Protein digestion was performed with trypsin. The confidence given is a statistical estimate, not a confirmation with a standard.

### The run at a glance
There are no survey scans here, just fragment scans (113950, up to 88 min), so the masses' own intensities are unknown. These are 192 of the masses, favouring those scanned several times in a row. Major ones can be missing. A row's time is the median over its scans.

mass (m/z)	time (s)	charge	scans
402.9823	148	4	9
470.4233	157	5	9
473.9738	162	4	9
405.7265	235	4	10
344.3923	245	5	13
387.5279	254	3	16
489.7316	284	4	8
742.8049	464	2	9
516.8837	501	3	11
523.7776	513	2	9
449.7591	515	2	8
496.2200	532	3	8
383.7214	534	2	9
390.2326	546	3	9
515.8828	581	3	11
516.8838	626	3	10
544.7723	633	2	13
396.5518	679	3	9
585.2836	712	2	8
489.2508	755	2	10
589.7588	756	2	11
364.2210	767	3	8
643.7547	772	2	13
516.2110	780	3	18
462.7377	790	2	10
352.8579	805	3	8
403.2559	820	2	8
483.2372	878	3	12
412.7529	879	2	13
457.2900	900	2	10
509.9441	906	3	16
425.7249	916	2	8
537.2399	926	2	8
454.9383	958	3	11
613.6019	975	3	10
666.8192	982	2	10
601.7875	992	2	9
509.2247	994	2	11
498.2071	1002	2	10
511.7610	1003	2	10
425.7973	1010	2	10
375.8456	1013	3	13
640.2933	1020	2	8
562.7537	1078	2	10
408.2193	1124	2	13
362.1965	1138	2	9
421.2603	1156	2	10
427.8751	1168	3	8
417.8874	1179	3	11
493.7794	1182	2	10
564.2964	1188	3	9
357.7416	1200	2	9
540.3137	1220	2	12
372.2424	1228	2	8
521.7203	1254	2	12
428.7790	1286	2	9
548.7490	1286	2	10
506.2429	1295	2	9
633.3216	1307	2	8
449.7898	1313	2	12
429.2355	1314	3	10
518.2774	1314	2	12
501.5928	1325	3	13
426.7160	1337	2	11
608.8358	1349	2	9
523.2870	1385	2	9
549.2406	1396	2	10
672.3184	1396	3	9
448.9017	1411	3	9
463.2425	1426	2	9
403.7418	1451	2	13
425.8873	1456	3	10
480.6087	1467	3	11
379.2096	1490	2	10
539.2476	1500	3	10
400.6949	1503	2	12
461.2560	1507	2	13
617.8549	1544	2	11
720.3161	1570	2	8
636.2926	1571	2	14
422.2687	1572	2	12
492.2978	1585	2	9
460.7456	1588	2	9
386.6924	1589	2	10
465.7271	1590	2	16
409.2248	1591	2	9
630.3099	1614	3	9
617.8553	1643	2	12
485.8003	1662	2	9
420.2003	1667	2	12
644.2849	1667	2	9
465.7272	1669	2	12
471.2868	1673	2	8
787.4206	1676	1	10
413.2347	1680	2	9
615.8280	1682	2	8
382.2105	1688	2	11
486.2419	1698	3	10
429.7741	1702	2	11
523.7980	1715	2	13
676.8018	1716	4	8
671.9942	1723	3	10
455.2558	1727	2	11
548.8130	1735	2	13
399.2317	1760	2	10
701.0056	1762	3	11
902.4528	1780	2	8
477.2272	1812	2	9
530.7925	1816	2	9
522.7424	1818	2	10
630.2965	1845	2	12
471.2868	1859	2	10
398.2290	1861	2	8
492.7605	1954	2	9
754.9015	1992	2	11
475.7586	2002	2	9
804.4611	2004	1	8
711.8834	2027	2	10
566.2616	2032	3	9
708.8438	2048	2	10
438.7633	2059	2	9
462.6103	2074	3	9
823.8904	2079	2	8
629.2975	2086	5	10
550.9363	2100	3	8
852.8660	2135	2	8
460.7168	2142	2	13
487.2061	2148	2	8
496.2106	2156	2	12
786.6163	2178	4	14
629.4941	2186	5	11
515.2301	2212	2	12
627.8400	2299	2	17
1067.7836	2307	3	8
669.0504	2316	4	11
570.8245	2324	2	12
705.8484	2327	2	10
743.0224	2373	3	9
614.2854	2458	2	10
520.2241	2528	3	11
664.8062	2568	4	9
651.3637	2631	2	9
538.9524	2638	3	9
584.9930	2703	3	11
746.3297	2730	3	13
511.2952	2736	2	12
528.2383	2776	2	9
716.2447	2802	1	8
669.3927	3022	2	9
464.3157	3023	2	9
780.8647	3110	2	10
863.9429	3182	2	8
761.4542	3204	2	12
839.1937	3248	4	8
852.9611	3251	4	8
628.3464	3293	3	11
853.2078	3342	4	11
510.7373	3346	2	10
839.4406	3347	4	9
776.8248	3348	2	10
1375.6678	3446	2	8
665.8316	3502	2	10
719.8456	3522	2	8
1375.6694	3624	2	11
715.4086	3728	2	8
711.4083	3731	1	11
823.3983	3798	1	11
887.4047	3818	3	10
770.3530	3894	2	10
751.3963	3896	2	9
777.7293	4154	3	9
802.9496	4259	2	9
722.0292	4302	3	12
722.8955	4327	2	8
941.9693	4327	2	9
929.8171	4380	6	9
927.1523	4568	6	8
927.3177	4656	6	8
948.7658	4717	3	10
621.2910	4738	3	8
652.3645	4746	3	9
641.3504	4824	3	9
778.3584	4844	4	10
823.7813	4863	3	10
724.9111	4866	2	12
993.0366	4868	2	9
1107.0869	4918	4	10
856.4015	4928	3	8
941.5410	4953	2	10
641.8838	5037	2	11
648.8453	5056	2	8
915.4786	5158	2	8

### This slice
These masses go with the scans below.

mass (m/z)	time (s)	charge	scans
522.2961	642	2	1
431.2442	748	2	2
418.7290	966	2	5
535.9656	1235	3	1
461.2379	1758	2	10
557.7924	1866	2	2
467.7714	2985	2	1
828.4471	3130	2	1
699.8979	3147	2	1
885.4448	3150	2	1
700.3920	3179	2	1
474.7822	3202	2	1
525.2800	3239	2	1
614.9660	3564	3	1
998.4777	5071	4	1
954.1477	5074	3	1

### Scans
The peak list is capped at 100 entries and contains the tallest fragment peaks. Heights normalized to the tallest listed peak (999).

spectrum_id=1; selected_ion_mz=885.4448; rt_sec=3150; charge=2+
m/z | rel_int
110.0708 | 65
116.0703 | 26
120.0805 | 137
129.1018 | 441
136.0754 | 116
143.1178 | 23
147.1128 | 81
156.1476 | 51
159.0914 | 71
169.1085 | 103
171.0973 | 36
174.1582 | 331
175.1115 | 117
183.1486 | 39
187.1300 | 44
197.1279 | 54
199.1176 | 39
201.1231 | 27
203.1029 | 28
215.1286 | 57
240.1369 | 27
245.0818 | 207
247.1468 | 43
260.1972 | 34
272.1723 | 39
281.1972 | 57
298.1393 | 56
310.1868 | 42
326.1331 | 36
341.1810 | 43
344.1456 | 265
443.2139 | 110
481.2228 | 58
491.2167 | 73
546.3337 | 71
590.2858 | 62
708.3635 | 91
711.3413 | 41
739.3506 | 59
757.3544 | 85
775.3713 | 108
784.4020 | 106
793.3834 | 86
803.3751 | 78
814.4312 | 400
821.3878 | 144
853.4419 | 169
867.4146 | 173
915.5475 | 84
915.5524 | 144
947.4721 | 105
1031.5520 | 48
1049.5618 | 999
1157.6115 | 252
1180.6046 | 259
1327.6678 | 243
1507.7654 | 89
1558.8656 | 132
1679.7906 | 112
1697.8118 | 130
Leading candidate: EDVVFMPVSGYTGAGLK, 99%
Fragment matches:
y11	1049.56
y1-H2O	129.10
b3	344.15
y12	1180.60
y13	1327.67
y9	853.44
imm. F	120.08
imm. Y	136.08
b4	443.21
y1	147.11
b5	590.29
y11-H2O	1031.55
int. PVSG	341.18
b3-H2O	326.13
y2	260.20

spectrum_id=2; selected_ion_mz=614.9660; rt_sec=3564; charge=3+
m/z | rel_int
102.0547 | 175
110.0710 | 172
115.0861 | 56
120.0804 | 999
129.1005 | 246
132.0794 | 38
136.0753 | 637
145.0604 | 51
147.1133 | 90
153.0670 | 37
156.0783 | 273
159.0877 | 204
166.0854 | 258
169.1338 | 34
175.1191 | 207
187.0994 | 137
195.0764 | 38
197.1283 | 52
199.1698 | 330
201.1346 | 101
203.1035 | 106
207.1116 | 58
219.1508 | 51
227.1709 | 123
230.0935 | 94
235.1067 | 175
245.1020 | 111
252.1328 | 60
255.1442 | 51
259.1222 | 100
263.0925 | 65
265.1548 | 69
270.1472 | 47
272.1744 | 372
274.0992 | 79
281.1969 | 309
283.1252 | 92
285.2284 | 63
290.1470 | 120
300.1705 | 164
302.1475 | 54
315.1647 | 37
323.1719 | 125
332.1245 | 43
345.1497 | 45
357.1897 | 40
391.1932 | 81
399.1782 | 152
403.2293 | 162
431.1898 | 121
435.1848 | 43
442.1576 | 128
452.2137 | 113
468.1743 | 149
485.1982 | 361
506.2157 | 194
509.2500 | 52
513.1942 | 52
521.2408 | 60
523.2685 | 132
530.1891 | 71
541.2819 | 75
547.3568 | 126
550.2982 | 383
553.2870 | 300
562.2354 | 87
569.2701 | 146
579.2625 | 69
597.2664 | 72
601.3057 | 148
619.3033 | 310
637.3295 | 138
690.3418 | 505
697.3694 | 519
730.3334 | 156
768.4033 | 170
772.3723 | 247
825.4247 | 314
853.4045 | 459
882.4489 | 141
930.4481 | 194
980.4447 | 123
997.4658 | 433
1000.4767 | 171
Leading candidate: LISGDEDLFYALDESR, 99%
Fragment matches:
imm. F	120.08
imm. Y	136.08
y6	690.34
y7	853.40
y5	619.30
y1	175.12
y4	506.22
imm. E	102.05
y8	1000.48
y4-NH3^2+	245.10
y3	391.19

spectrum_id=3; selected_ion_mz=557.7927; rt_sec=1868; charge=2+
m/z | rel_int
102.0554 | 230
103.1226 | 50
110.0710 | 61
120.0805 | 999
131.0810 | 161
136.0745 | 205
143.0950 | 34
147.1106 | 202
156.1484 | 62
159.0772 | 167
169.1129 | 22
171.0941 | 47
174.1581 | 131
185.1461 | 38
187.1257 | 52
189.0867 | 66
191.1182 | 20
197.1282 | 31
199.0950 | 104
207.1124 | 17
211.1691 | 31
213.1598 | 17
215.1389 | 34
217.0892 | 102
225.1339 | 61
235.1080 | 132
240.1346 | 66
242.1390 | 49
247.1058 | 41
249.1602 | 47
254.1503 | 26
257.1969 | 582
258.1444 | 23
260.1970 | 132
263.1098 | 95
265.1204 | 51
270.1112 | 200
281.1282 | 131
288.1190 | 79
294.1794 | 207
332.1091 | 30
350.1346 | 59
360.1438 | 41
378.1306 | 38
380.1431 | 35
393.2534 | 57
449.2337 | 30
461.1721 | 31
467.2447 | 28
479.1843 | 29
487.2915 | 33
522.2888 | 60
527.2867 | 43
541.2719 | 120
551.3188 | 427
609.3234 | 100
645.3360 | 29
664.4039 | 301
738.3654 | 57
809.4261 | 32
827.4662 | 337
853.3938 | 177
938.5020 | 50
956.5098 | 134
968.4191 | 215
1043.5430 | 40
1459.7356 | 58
Leading candidate: ASEYIGTVFK, 99%
Fragment matches:
imm. F	120.08
y5	551.32
y7	827.47
y6	664.40
imm. E	102.06
y2	294.18
imm. Y	136.07
y1	147.11
b3-H2O	270.11
b2	159.08
a2	131.08
y8	956.51
b3	288.12
int. GTV-H2O	240.13
y3	393.25
y8-H2O	938.50
y9	1043.54
int. SEY	380.14
int. GTV	258.14

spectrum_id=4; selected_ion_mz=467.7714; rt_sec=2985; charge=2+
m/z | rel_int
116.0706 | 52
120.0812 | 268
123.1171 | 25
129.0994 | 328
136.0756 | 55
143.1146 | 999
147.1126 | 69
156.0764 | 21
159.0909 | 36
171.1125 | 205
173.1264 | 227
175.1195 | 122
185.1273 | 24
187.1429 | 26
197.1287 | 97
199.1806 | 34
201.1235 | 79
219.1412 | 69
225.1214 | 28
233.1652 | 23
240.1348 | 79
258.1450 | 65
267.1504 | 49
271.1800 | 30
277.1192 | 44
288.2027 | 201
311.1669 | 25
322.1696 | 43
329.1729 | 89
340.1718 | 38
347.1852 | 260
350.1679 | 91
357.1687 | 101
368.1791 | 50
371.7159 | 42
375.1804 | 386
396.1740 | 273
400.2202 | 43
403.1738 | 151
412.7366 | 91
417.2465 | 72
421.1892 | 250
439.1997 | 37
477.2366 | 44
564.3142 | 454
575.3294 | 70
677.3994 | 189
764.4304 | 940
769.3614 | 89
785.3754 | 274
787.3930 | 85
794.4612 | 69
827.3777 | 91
Leading candidate: GISLFEIR, 99%
Fragment matches:
y6	764.43
y4	564.31
imm. F	120.08
b2	171.11
y2	288.20
y5	677.40
y1	175.12
b3-H2O	240.13
y3	417.25
b3	258.15
int. SLFE	477.24
y3-NH3	400.22
y2-NH3	271.18

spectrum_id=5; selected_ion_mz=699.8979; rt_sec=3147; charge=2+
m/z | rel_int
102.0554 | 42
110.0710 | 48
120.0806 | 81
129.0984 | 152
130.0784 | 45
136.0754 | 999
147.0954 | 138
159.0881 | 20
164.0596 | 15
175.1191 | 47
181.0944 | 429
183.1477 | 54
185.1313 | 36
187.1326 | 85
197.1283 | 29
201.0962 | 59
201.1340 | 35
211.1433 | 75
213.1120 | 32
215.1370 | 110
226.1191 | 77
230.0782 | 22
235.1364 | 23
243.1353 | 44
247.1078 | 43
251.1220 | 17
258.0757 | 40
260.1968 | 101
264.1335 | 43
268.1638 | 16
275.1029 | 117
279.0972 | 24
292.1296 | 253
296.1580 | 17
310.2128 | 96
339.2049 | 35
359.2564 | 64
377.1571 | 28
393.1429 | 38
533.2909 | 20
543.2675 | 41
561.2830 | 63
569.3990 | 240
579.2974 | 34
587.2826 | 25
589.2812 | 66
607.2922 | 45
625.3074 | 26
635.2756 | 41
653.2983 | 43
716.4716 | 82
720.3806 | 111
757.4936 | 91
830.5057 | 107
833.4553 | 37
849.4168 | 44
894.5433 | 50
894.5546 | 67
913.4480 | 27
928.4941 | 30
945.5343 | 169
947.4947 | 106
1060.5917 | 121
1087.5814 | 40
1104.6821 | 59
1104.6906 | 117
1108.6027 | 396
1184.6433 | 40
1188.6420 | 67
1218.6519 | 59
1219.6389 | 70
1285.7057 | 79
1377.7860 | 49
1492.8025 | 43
Leading candidate: IPQINIGINGFGR, 85%
Fragment matches:
b9-H2O	945.53
y10	1060.59
y7	720.38
y9	947.49
imm. F	120.08
y12	1285.71
b2	211.14
y11	1188.64
a2	183.15
y1	175.12
y8	833.46
b3	339.20

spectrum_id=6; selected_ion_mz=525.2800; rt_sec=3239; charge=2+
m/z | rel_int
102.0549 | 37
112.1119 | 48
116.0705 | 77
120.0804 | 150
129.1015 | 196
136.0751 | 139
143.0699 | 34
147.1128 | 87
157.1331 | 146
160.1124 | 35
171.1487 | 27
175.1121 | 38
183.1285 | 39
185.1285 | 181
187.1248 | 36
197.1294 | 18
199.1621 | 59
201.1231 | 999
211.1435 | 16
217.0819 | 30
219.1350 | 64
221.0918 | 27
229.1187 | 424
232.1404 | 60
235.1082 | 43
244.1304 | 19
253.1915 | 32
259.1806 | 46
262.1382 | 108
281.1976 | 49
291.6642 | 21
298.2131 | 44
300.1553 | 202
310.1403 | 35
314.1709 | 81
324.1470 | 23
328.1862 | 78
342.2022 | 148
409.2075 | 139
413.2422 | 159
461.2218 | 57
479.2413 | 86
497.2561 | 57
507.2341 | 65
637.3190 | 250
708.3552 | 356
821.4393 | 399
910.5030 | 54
Leading candidate: DILALDFDK, 99%
Fragment matches:
a2	201.12
b2	229.12
y7	821.44
y6	708.36
y5	637.32
int. ALD	300.16
y1-H2O	129.10
int. LA	185.13
b4	413.24
imm. F	120.08
b3	342.20
int. LA-CO	157.13
y3	409.21
y2	262.14
y1	147.11
int. ILA	298.21
y2-H2O	244.13

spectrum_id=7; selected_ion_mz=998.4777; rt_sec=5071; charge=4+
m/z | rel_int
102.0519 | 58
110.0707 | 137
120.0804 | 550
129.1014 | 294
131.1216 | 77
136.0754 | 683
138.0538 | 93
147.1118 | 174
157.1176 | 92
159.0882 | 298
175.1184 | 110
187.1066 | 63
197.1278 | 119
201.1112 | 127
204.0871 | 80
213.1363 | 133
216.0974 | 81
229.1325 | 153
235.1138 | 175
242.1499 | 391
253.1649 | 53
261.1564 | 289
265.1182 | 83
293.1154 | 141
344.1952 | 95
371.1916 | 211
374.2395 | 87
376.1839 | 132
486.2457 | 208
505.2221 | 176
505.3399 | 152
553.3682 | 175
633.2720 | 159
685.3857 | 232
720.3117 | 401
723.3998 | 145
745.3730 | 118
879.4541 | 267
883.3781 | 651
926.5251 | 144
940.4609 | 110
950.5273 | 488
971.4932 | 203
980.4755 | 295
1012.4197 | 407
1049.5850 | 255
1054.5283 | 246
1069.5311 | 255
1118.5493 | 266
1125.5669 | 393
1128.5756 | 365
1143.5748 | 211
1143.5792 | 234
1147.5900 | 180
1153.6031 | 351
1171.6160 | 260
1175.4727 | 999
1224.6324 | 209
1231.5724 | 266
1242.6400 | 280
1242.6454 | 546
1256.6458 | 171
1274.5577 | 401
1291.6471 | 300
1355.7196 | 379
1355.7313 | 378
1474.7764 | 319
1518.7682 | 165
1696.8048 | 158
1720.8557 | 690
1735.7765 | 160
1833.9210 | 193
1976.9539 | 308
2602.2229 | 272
Leading candidate: VPGSRPFTEVTAIYSDLM[+15.9949]SSVFSGGLVYEYSQEDNK as its M+2 isotope, 99%
Fragment matches:
y9	1175.47
b16	1720.86
imm. Y	136.08
y7	883.38
imm. F	120.08
b12	1242.65
y8	1012.42
y10	1274.56
y6	720.31
b13	1355.73
b11-H2O	1153.60
y1-H2O	129.10
y2	261.16
b25	2602.22
b21-H2O^2+	1118.55
b11	1171.62
b12-H2O	1224.63
b9^2+	486.25
b9	971.49
b17	1833.92
y4	505.22
y1	147.11
b14	1518.77
y15	1735.78
y5	633.27
b7-H2O	723.40
y3	376.18
b2	197.13
int. SQ	216.10
int. SV	187.11

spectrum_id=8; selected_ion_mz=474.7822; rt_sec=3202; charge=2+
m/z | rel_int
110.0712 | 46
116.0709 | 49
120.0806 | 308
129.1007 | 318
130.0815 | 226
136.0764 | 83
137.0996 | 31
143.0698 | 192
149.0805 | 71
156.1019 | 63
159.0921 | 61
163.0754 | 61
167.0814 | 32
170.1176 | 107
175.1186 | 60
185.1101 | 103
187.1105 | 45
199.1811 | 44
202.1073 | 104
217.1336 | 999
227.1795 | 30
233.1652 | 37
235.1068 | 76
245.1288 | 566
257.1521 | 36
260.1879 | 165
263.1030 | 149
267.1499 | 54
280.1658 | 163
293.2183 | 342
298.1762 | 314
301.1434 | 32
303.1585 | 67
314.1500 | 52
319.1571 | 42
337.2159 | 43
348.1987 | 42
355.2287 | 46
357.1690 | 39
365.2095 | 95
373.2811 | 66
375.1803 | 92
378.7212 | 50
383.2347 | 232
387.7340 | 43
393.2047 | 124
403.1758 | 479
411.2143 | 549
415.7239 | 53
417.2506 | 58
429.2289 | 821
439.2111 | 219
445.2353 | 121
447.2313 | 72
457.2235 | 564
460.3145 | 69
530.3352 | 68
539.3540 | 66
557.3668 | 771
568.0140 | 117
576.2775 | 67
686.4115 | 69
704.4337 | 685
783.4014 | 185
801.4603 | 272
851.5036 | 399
Leading candidate: PFFPSLLK, 99%
Fragment matches:
a2	217.13
y5	557.37
y6	704.43
b2	245.13
y7	851.50
y1-H2O	129.10
int. PSL	298.18
imm. F	120.08
int. PSL-H2O	280.17
y4	460.31
b5	576.28
y5-H2O	539.35
y3	373.28
y7-H2O^2+	417.25

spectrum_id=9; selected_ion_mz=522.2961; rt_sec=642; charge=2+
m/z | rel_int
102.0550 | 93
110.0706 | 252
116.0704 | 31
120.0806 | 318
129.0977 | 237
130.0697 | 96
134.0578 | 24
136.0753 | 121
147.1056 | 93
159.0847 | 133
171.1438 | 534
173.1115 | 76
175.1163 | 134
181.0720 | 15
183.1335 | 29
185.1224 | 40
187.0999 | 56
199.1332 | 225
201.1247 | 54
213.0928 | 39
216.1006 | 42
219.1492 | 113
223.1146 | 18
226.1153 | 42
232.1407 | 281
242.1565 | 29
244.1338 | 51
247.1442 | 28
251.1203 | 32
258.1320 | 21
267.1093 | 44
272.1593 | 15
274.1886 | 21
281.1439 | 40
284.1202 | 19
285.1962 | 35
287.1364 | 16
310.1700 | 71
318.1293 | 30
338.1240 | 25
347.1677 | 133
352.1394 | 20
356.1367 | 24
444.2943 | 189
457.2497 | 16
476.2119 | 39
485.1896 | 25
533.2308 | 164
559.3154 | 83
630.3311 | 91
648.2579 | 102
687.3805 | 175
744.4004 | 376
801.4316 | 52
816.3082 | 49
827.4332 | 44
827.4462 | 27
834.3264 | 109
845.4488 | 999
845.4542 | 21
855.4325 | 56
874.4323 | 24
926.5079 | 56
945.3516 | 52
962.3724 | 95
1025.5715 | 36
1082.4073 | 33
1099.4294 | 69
Leading candidate: VVTGGADGLVR, 99%
Fragment matches:
y9	845.45
y8	744.40
y4	444.29
y7	687.38
y1	175.12
y5	559.32
y10-H2O	926.51
y9-H2O	827.43
y2	274.19
int. TGGA	287.14

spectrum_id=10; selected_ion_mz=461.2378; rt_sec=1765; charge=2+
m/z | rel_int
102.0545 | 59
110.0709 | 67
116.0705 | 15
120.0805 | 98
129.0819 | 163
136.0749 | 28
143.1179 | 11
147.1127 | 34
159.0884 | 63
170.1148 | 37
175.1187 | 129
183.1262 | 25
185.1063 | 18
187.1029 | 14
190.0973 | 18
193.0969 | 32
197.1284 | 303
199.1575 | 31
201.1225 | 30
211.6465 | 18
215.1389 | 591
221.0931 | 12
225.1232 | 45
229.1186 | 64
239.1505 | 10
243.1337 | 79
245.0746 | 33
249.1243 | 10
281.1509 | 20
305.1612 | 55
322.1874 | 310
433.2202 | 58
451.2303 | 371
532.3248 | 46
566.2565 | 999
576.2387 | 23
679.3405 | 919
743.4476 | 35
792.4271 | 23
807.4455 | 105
Leading candidate: EIIDEFR, 99%
Fragment matches:
y4	566.26
y5	679.34
a2	215.14
y3	451.23
y2	322.19
y1	175.12
imm. F	120.08
b2	243.13
int. ID	229.12
a1	102.05
y3-H2O	433.22
y2-NH3	305.16
b2-H2O	225.12
int. DE	245.07
int. ID-CO	201.12
y6	792.43

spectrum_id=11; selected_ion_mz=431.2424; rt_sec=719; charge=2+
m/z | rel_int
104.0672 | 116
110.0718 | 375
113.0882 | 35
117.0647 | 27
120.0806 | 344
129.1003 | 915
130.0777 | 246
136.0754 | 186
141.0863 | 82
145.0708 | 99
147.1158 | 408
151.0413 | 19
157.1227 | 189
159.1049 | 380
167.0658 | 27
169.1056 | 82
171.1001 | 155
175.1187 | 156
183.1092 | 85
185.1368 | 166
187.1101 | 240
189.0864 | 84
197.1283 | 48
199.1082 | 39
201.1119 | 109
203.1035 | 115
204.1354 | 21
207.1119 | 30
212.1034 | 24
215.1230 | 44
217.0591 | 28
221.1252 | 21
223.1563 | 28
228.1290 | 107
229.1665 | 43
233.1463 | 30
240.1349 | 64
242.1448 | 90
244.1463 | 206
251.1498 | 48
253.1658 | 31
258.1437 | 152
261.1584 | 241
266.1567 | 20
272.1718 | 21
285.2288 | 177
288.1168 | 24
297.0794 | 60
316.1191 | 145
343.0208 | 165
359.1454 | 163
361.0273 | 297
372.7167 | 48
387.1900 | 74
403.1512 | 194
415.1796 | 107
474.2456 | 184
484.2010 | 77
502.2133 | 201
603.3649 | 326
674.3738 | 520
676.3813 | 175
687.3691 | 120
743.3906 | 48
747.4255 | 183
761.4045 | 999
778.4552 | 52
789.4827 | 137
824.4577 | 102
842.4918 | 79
Leading candidate: VSAEDVIK as its M+1 isotope, 98%
Fragment matches:
y7	761.40
y6	674.37
b2	187.11
b5	502.21
b3	258.14
int. AEDV	415.18
b5-H2O	484.20
b4	387.19
b3-H2O	240.13
y7-H2O	743.39

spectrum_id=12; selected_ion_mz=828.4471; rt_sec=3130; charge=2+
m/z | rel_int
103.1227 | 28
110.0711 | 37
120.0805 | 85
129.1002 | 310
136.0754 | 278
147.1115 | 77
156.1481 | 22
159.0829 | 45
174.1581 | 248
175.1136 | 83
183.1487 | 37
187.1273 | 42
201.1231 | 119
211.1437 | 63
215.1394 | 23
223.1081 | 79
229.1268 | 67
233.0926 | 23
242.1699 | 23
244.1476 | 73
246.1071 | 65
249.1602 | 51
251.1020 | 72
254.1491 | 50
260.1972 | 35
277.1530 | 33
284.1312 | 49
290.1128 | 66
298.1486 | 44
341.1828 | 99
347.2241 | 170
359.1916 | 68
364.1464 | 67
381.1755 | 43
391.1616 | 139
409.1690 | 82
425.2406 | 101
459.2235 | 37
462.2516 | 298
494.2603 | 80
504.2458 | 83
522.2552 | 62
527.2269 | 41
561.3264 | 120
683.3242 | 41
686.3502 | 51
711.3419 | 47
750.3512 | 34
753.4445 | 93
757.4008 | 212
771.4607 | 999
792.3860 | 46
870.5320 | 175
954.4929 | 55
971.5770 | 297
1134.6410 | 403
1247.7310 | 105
Leading candidate: YSGTLYTVPLVN[+0.9840]SLK, 99%
Fragment matches:
y7	771.46
y10	1134.64
y4	462.25
y9	971.58
imm. Y	136.08
y8	870.53
y3	347.22
b4-H2O	391.16
y5	561.33
int. TV	201.12
y11	1247.73
int. PLVN[+0.9840]	425.24
y7-H2O	753.44
b5-H2O	504.25
b4	409.17
a5	494.26
a2	223.11
y1	147.11
b2	251.10
int. SGTL	359.19
b3-H2O	290.11
int. SGT	246.11
int. PL	211.14
b5	522.26
int. LY-CO	249.16
a4	381.18
int. PL-CO	183.15
y2	260.20
int. LY	277.15
b2-H2O	233.09
int. TL	215.14

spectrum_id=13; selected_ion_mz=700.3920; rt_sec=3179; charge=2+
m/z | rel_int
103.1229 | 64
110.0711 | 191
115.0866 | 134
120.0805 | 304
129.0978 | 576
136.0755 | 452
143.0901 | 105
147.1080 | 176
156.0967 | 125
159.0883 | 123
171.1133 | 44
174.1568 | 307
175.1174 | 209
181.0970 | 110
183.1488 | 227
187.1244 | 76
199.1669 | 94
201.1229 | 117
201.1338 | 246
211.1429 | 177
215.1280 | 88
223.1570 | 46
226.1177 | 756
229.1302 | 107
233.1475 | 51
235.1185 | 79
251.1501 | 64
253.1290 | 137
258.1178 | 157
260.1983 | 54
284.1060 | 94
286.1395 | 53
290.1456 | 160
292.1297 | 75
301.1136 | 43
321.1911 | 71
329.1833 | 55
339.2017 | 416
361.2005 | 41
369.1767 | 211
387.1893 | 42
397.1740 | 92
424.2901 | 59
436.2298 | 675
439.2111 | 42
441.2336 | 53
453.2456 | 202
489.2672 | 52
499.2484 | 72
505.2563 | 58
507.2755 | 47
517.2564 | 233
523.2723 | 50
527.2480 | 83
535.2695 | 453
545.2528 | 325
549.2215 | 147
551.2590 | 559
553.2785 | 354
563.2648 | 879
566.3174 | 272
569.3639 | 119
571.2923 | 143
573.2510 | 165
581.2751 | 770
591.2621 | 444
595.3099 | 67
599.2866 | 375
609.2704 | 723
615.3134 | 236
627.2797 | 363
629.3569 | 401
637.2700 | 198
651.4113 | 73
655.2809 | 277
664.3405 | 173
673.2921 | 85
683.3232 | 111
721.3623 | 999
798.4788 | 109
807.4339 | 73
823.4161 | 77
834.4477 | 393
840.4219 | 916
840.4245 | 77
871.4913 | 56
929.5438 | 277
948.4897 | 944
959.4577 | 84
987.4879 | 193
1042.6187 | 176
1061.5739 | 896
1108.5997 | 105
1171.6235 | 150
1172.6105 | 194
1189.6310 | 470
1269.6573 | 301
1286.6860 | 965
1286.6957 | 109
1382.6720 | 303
Relative to scan 5, this peptide measures about 0.99 Da heavier. Recurring here: that scan's b2, b3 and y1. Shifted by that mass: that scan's y7 to 721.36, y8 to 834.45, y9 to 948.49, y10 to 1061.57, y11 to 1189.63.
Leading candidate: IPQINIGIN[+0.9840]GFGR, 99%
Fragment matches:
y7	721.36
y12	1286.69
y9	948.49
y10	1061.57
y4	436.23
y5	551.26
y11	1189.63
b3	339.20
y8	834.45
imm. F	120.08
y12-NH3	1269.66
a2	183.15
y1	175.12
int. PQIN	453.25
y11-NH3	1172.61
b2	211.14
y6	664.34
b3-H2O	321.19
int. GIN[+0.9840]	286.14
y3-H2O	361.20

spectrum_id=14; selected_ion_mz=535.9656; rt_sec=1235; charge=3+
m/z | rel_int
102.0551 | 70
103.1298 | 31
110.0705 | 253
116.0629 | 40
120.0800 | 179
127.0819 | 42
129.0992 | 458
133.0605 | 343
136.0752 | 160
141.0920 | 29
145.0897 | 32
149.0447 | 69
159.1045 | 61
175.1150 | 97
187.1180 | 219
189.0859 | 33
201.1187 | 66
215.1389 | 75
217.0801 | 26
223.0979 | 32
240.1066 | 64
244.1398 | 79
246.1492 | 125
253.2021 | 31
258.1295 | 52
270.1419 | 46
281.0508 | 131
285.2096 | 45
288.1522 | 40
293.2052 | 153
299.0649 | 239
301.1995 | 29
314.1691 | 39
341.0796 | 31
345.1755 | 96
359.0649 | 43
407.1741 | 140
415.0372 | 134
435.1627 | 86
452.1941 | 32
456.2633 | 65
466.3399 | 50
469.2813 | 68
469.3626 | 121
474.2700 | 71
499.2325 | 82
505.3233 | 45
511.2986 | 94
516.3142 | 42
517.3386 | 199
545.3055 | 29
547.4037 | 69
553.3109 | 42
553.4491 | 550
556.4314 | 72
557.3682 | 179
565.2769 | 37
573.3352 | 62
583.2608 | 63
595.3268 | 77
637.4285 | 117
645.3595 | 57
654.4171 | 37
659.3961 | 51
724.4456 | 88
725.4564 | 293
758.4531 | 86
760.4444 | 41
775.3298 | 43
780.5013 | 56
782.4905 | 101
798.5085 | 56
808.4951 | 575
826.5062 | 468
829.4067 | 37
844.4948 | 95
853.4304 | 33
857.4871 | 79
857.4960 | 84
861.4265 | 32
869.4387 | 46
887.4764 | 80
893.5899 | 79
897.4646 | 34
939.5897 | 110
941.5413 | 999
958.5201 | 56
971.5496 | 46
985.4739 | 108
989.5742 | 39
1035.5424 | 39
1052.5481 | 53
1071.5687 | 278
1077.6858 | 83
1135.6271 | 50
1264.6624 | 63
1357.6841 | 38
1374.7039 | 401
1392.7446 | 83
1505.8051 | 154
Leading candidate: VLQEGHPSALVEGIR as its M+1 isotope, 98%
Fragment matches:
y9	941.54
y13-H2O	1374.70
imm. H	110.07
y14	1505.81
y8	844.49
y13	1392.74
y4	474.27
imm. E	102.06
y4-H2O	456.26
y12	1264.66
y5	573.34
y11	1135.63

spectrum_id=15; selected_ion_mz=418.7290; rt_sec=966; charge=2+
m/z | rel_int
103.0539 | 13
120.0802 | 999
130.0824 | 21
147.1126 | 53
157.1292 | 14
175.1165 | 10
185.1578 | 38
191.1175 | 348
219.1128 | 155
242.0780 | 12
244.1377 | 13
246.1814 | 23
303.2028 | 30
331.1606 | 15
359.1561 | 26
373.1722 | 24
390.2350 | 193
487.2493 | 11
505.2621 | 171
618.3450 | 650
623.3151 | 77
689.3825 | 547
Leading candidate: FALDSGVK, 99%
Fragment matches:
imm. F	120.08
y6	618.35
y7	689.38
a2	191.12
y4	390.24
y5	505.26
b2	219.11
y1	147.11
y3	303.20
int. DSGV	359.16
int. LDSG	373.17
y2	246.18
y5-H2O	487.25

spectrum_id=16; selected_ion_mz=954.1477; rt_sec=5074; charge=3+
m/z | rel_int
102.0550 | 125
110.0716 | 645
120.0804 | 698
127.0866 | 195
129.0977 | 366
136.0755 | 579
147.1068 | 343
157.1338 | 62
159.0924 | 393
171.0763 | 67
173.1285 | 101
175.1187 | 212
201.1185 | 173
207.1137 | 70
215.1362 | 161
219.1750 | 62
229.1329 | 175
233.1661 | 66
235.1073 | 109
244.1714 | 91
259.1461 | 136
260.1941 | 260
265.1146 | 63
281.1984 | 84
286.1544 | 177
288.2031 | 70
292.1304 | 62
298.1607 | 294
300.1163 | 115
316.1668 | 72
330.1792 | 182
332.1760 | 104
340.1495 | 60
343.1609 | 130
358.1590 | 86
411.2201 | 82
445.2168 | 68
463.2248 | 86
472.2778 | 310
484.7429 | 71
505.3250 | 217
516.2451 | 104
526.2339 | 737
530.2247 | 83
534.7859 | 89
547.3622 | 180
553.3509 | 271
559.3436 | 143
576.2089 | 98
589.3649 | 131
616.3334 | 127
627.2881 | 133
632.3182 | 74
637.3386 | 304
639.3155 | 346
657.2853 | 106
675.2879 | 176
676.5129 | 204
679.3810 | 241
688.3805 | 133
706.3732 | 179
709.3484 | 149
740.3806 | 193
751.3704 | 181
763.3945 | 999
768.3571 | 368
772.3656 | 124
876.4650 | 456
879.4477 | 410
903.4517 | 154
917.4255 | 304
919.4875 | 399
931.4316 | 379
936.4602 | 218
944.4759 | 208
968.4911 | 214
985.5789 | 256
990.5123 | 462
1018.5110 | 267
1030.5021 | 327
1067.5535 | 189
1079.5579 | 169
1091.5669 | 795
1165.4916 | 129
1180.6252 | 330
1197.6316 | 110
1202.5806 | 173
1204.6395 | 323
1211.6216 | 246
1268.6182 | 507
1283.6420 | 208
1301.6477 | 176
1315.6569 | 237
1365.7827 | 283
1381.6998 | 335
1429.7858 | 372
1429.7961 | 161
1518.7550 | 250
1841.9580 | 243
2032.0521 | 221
Leading candidate: STEEEVELTPEALDLLTNIGTETSLR, 90%
Fragment matches:
y7	763.39
y10	1091.57
y9	990.51
y8	876.47
y11	1204.64
b8	917.43
y1	175.12
y6	706.37
b6	675.29
imm. E	102.06
b3-H2O	300.12
b6-H2O	657.29
b5	576.21
y2	288.20
b2-H2O	171.08

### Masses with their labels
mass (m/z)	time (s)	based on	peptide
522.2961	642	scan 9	VVTGGADGLVR
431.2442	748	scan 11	VSAEDVIK as its M+1 isotope
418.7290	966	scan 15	FALDSGVK
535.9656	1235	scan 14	VLQEGHPSALVEGIR as its M+1 isotope
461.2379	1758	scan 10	EIIDEFR
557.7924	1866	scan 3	ASEYIGTVFK
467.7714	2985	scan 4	GISLFEIR
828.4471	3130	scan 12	YSGTLYTVPLVN[+0.9840]SLK
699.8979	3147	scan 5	IPQINIGINGFGR
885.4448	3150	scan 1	EDVVFMPVSGYTGAGLK
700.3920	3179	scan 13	IPQINIGIN[+0.9840]GFGR
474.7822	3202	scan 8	PFFPSLLK
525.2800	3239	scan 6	DILALDFDK
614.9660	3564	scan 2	LISGDEDLFYALDESR
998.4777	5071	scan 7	VPGSRPFTEVTAIYSDLM[+15.9949]SSVFSGGLVYEYSQEDNK as its M+2 isotope
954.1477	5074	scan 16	STEEEVELTPEALDLLTNIGTETSLR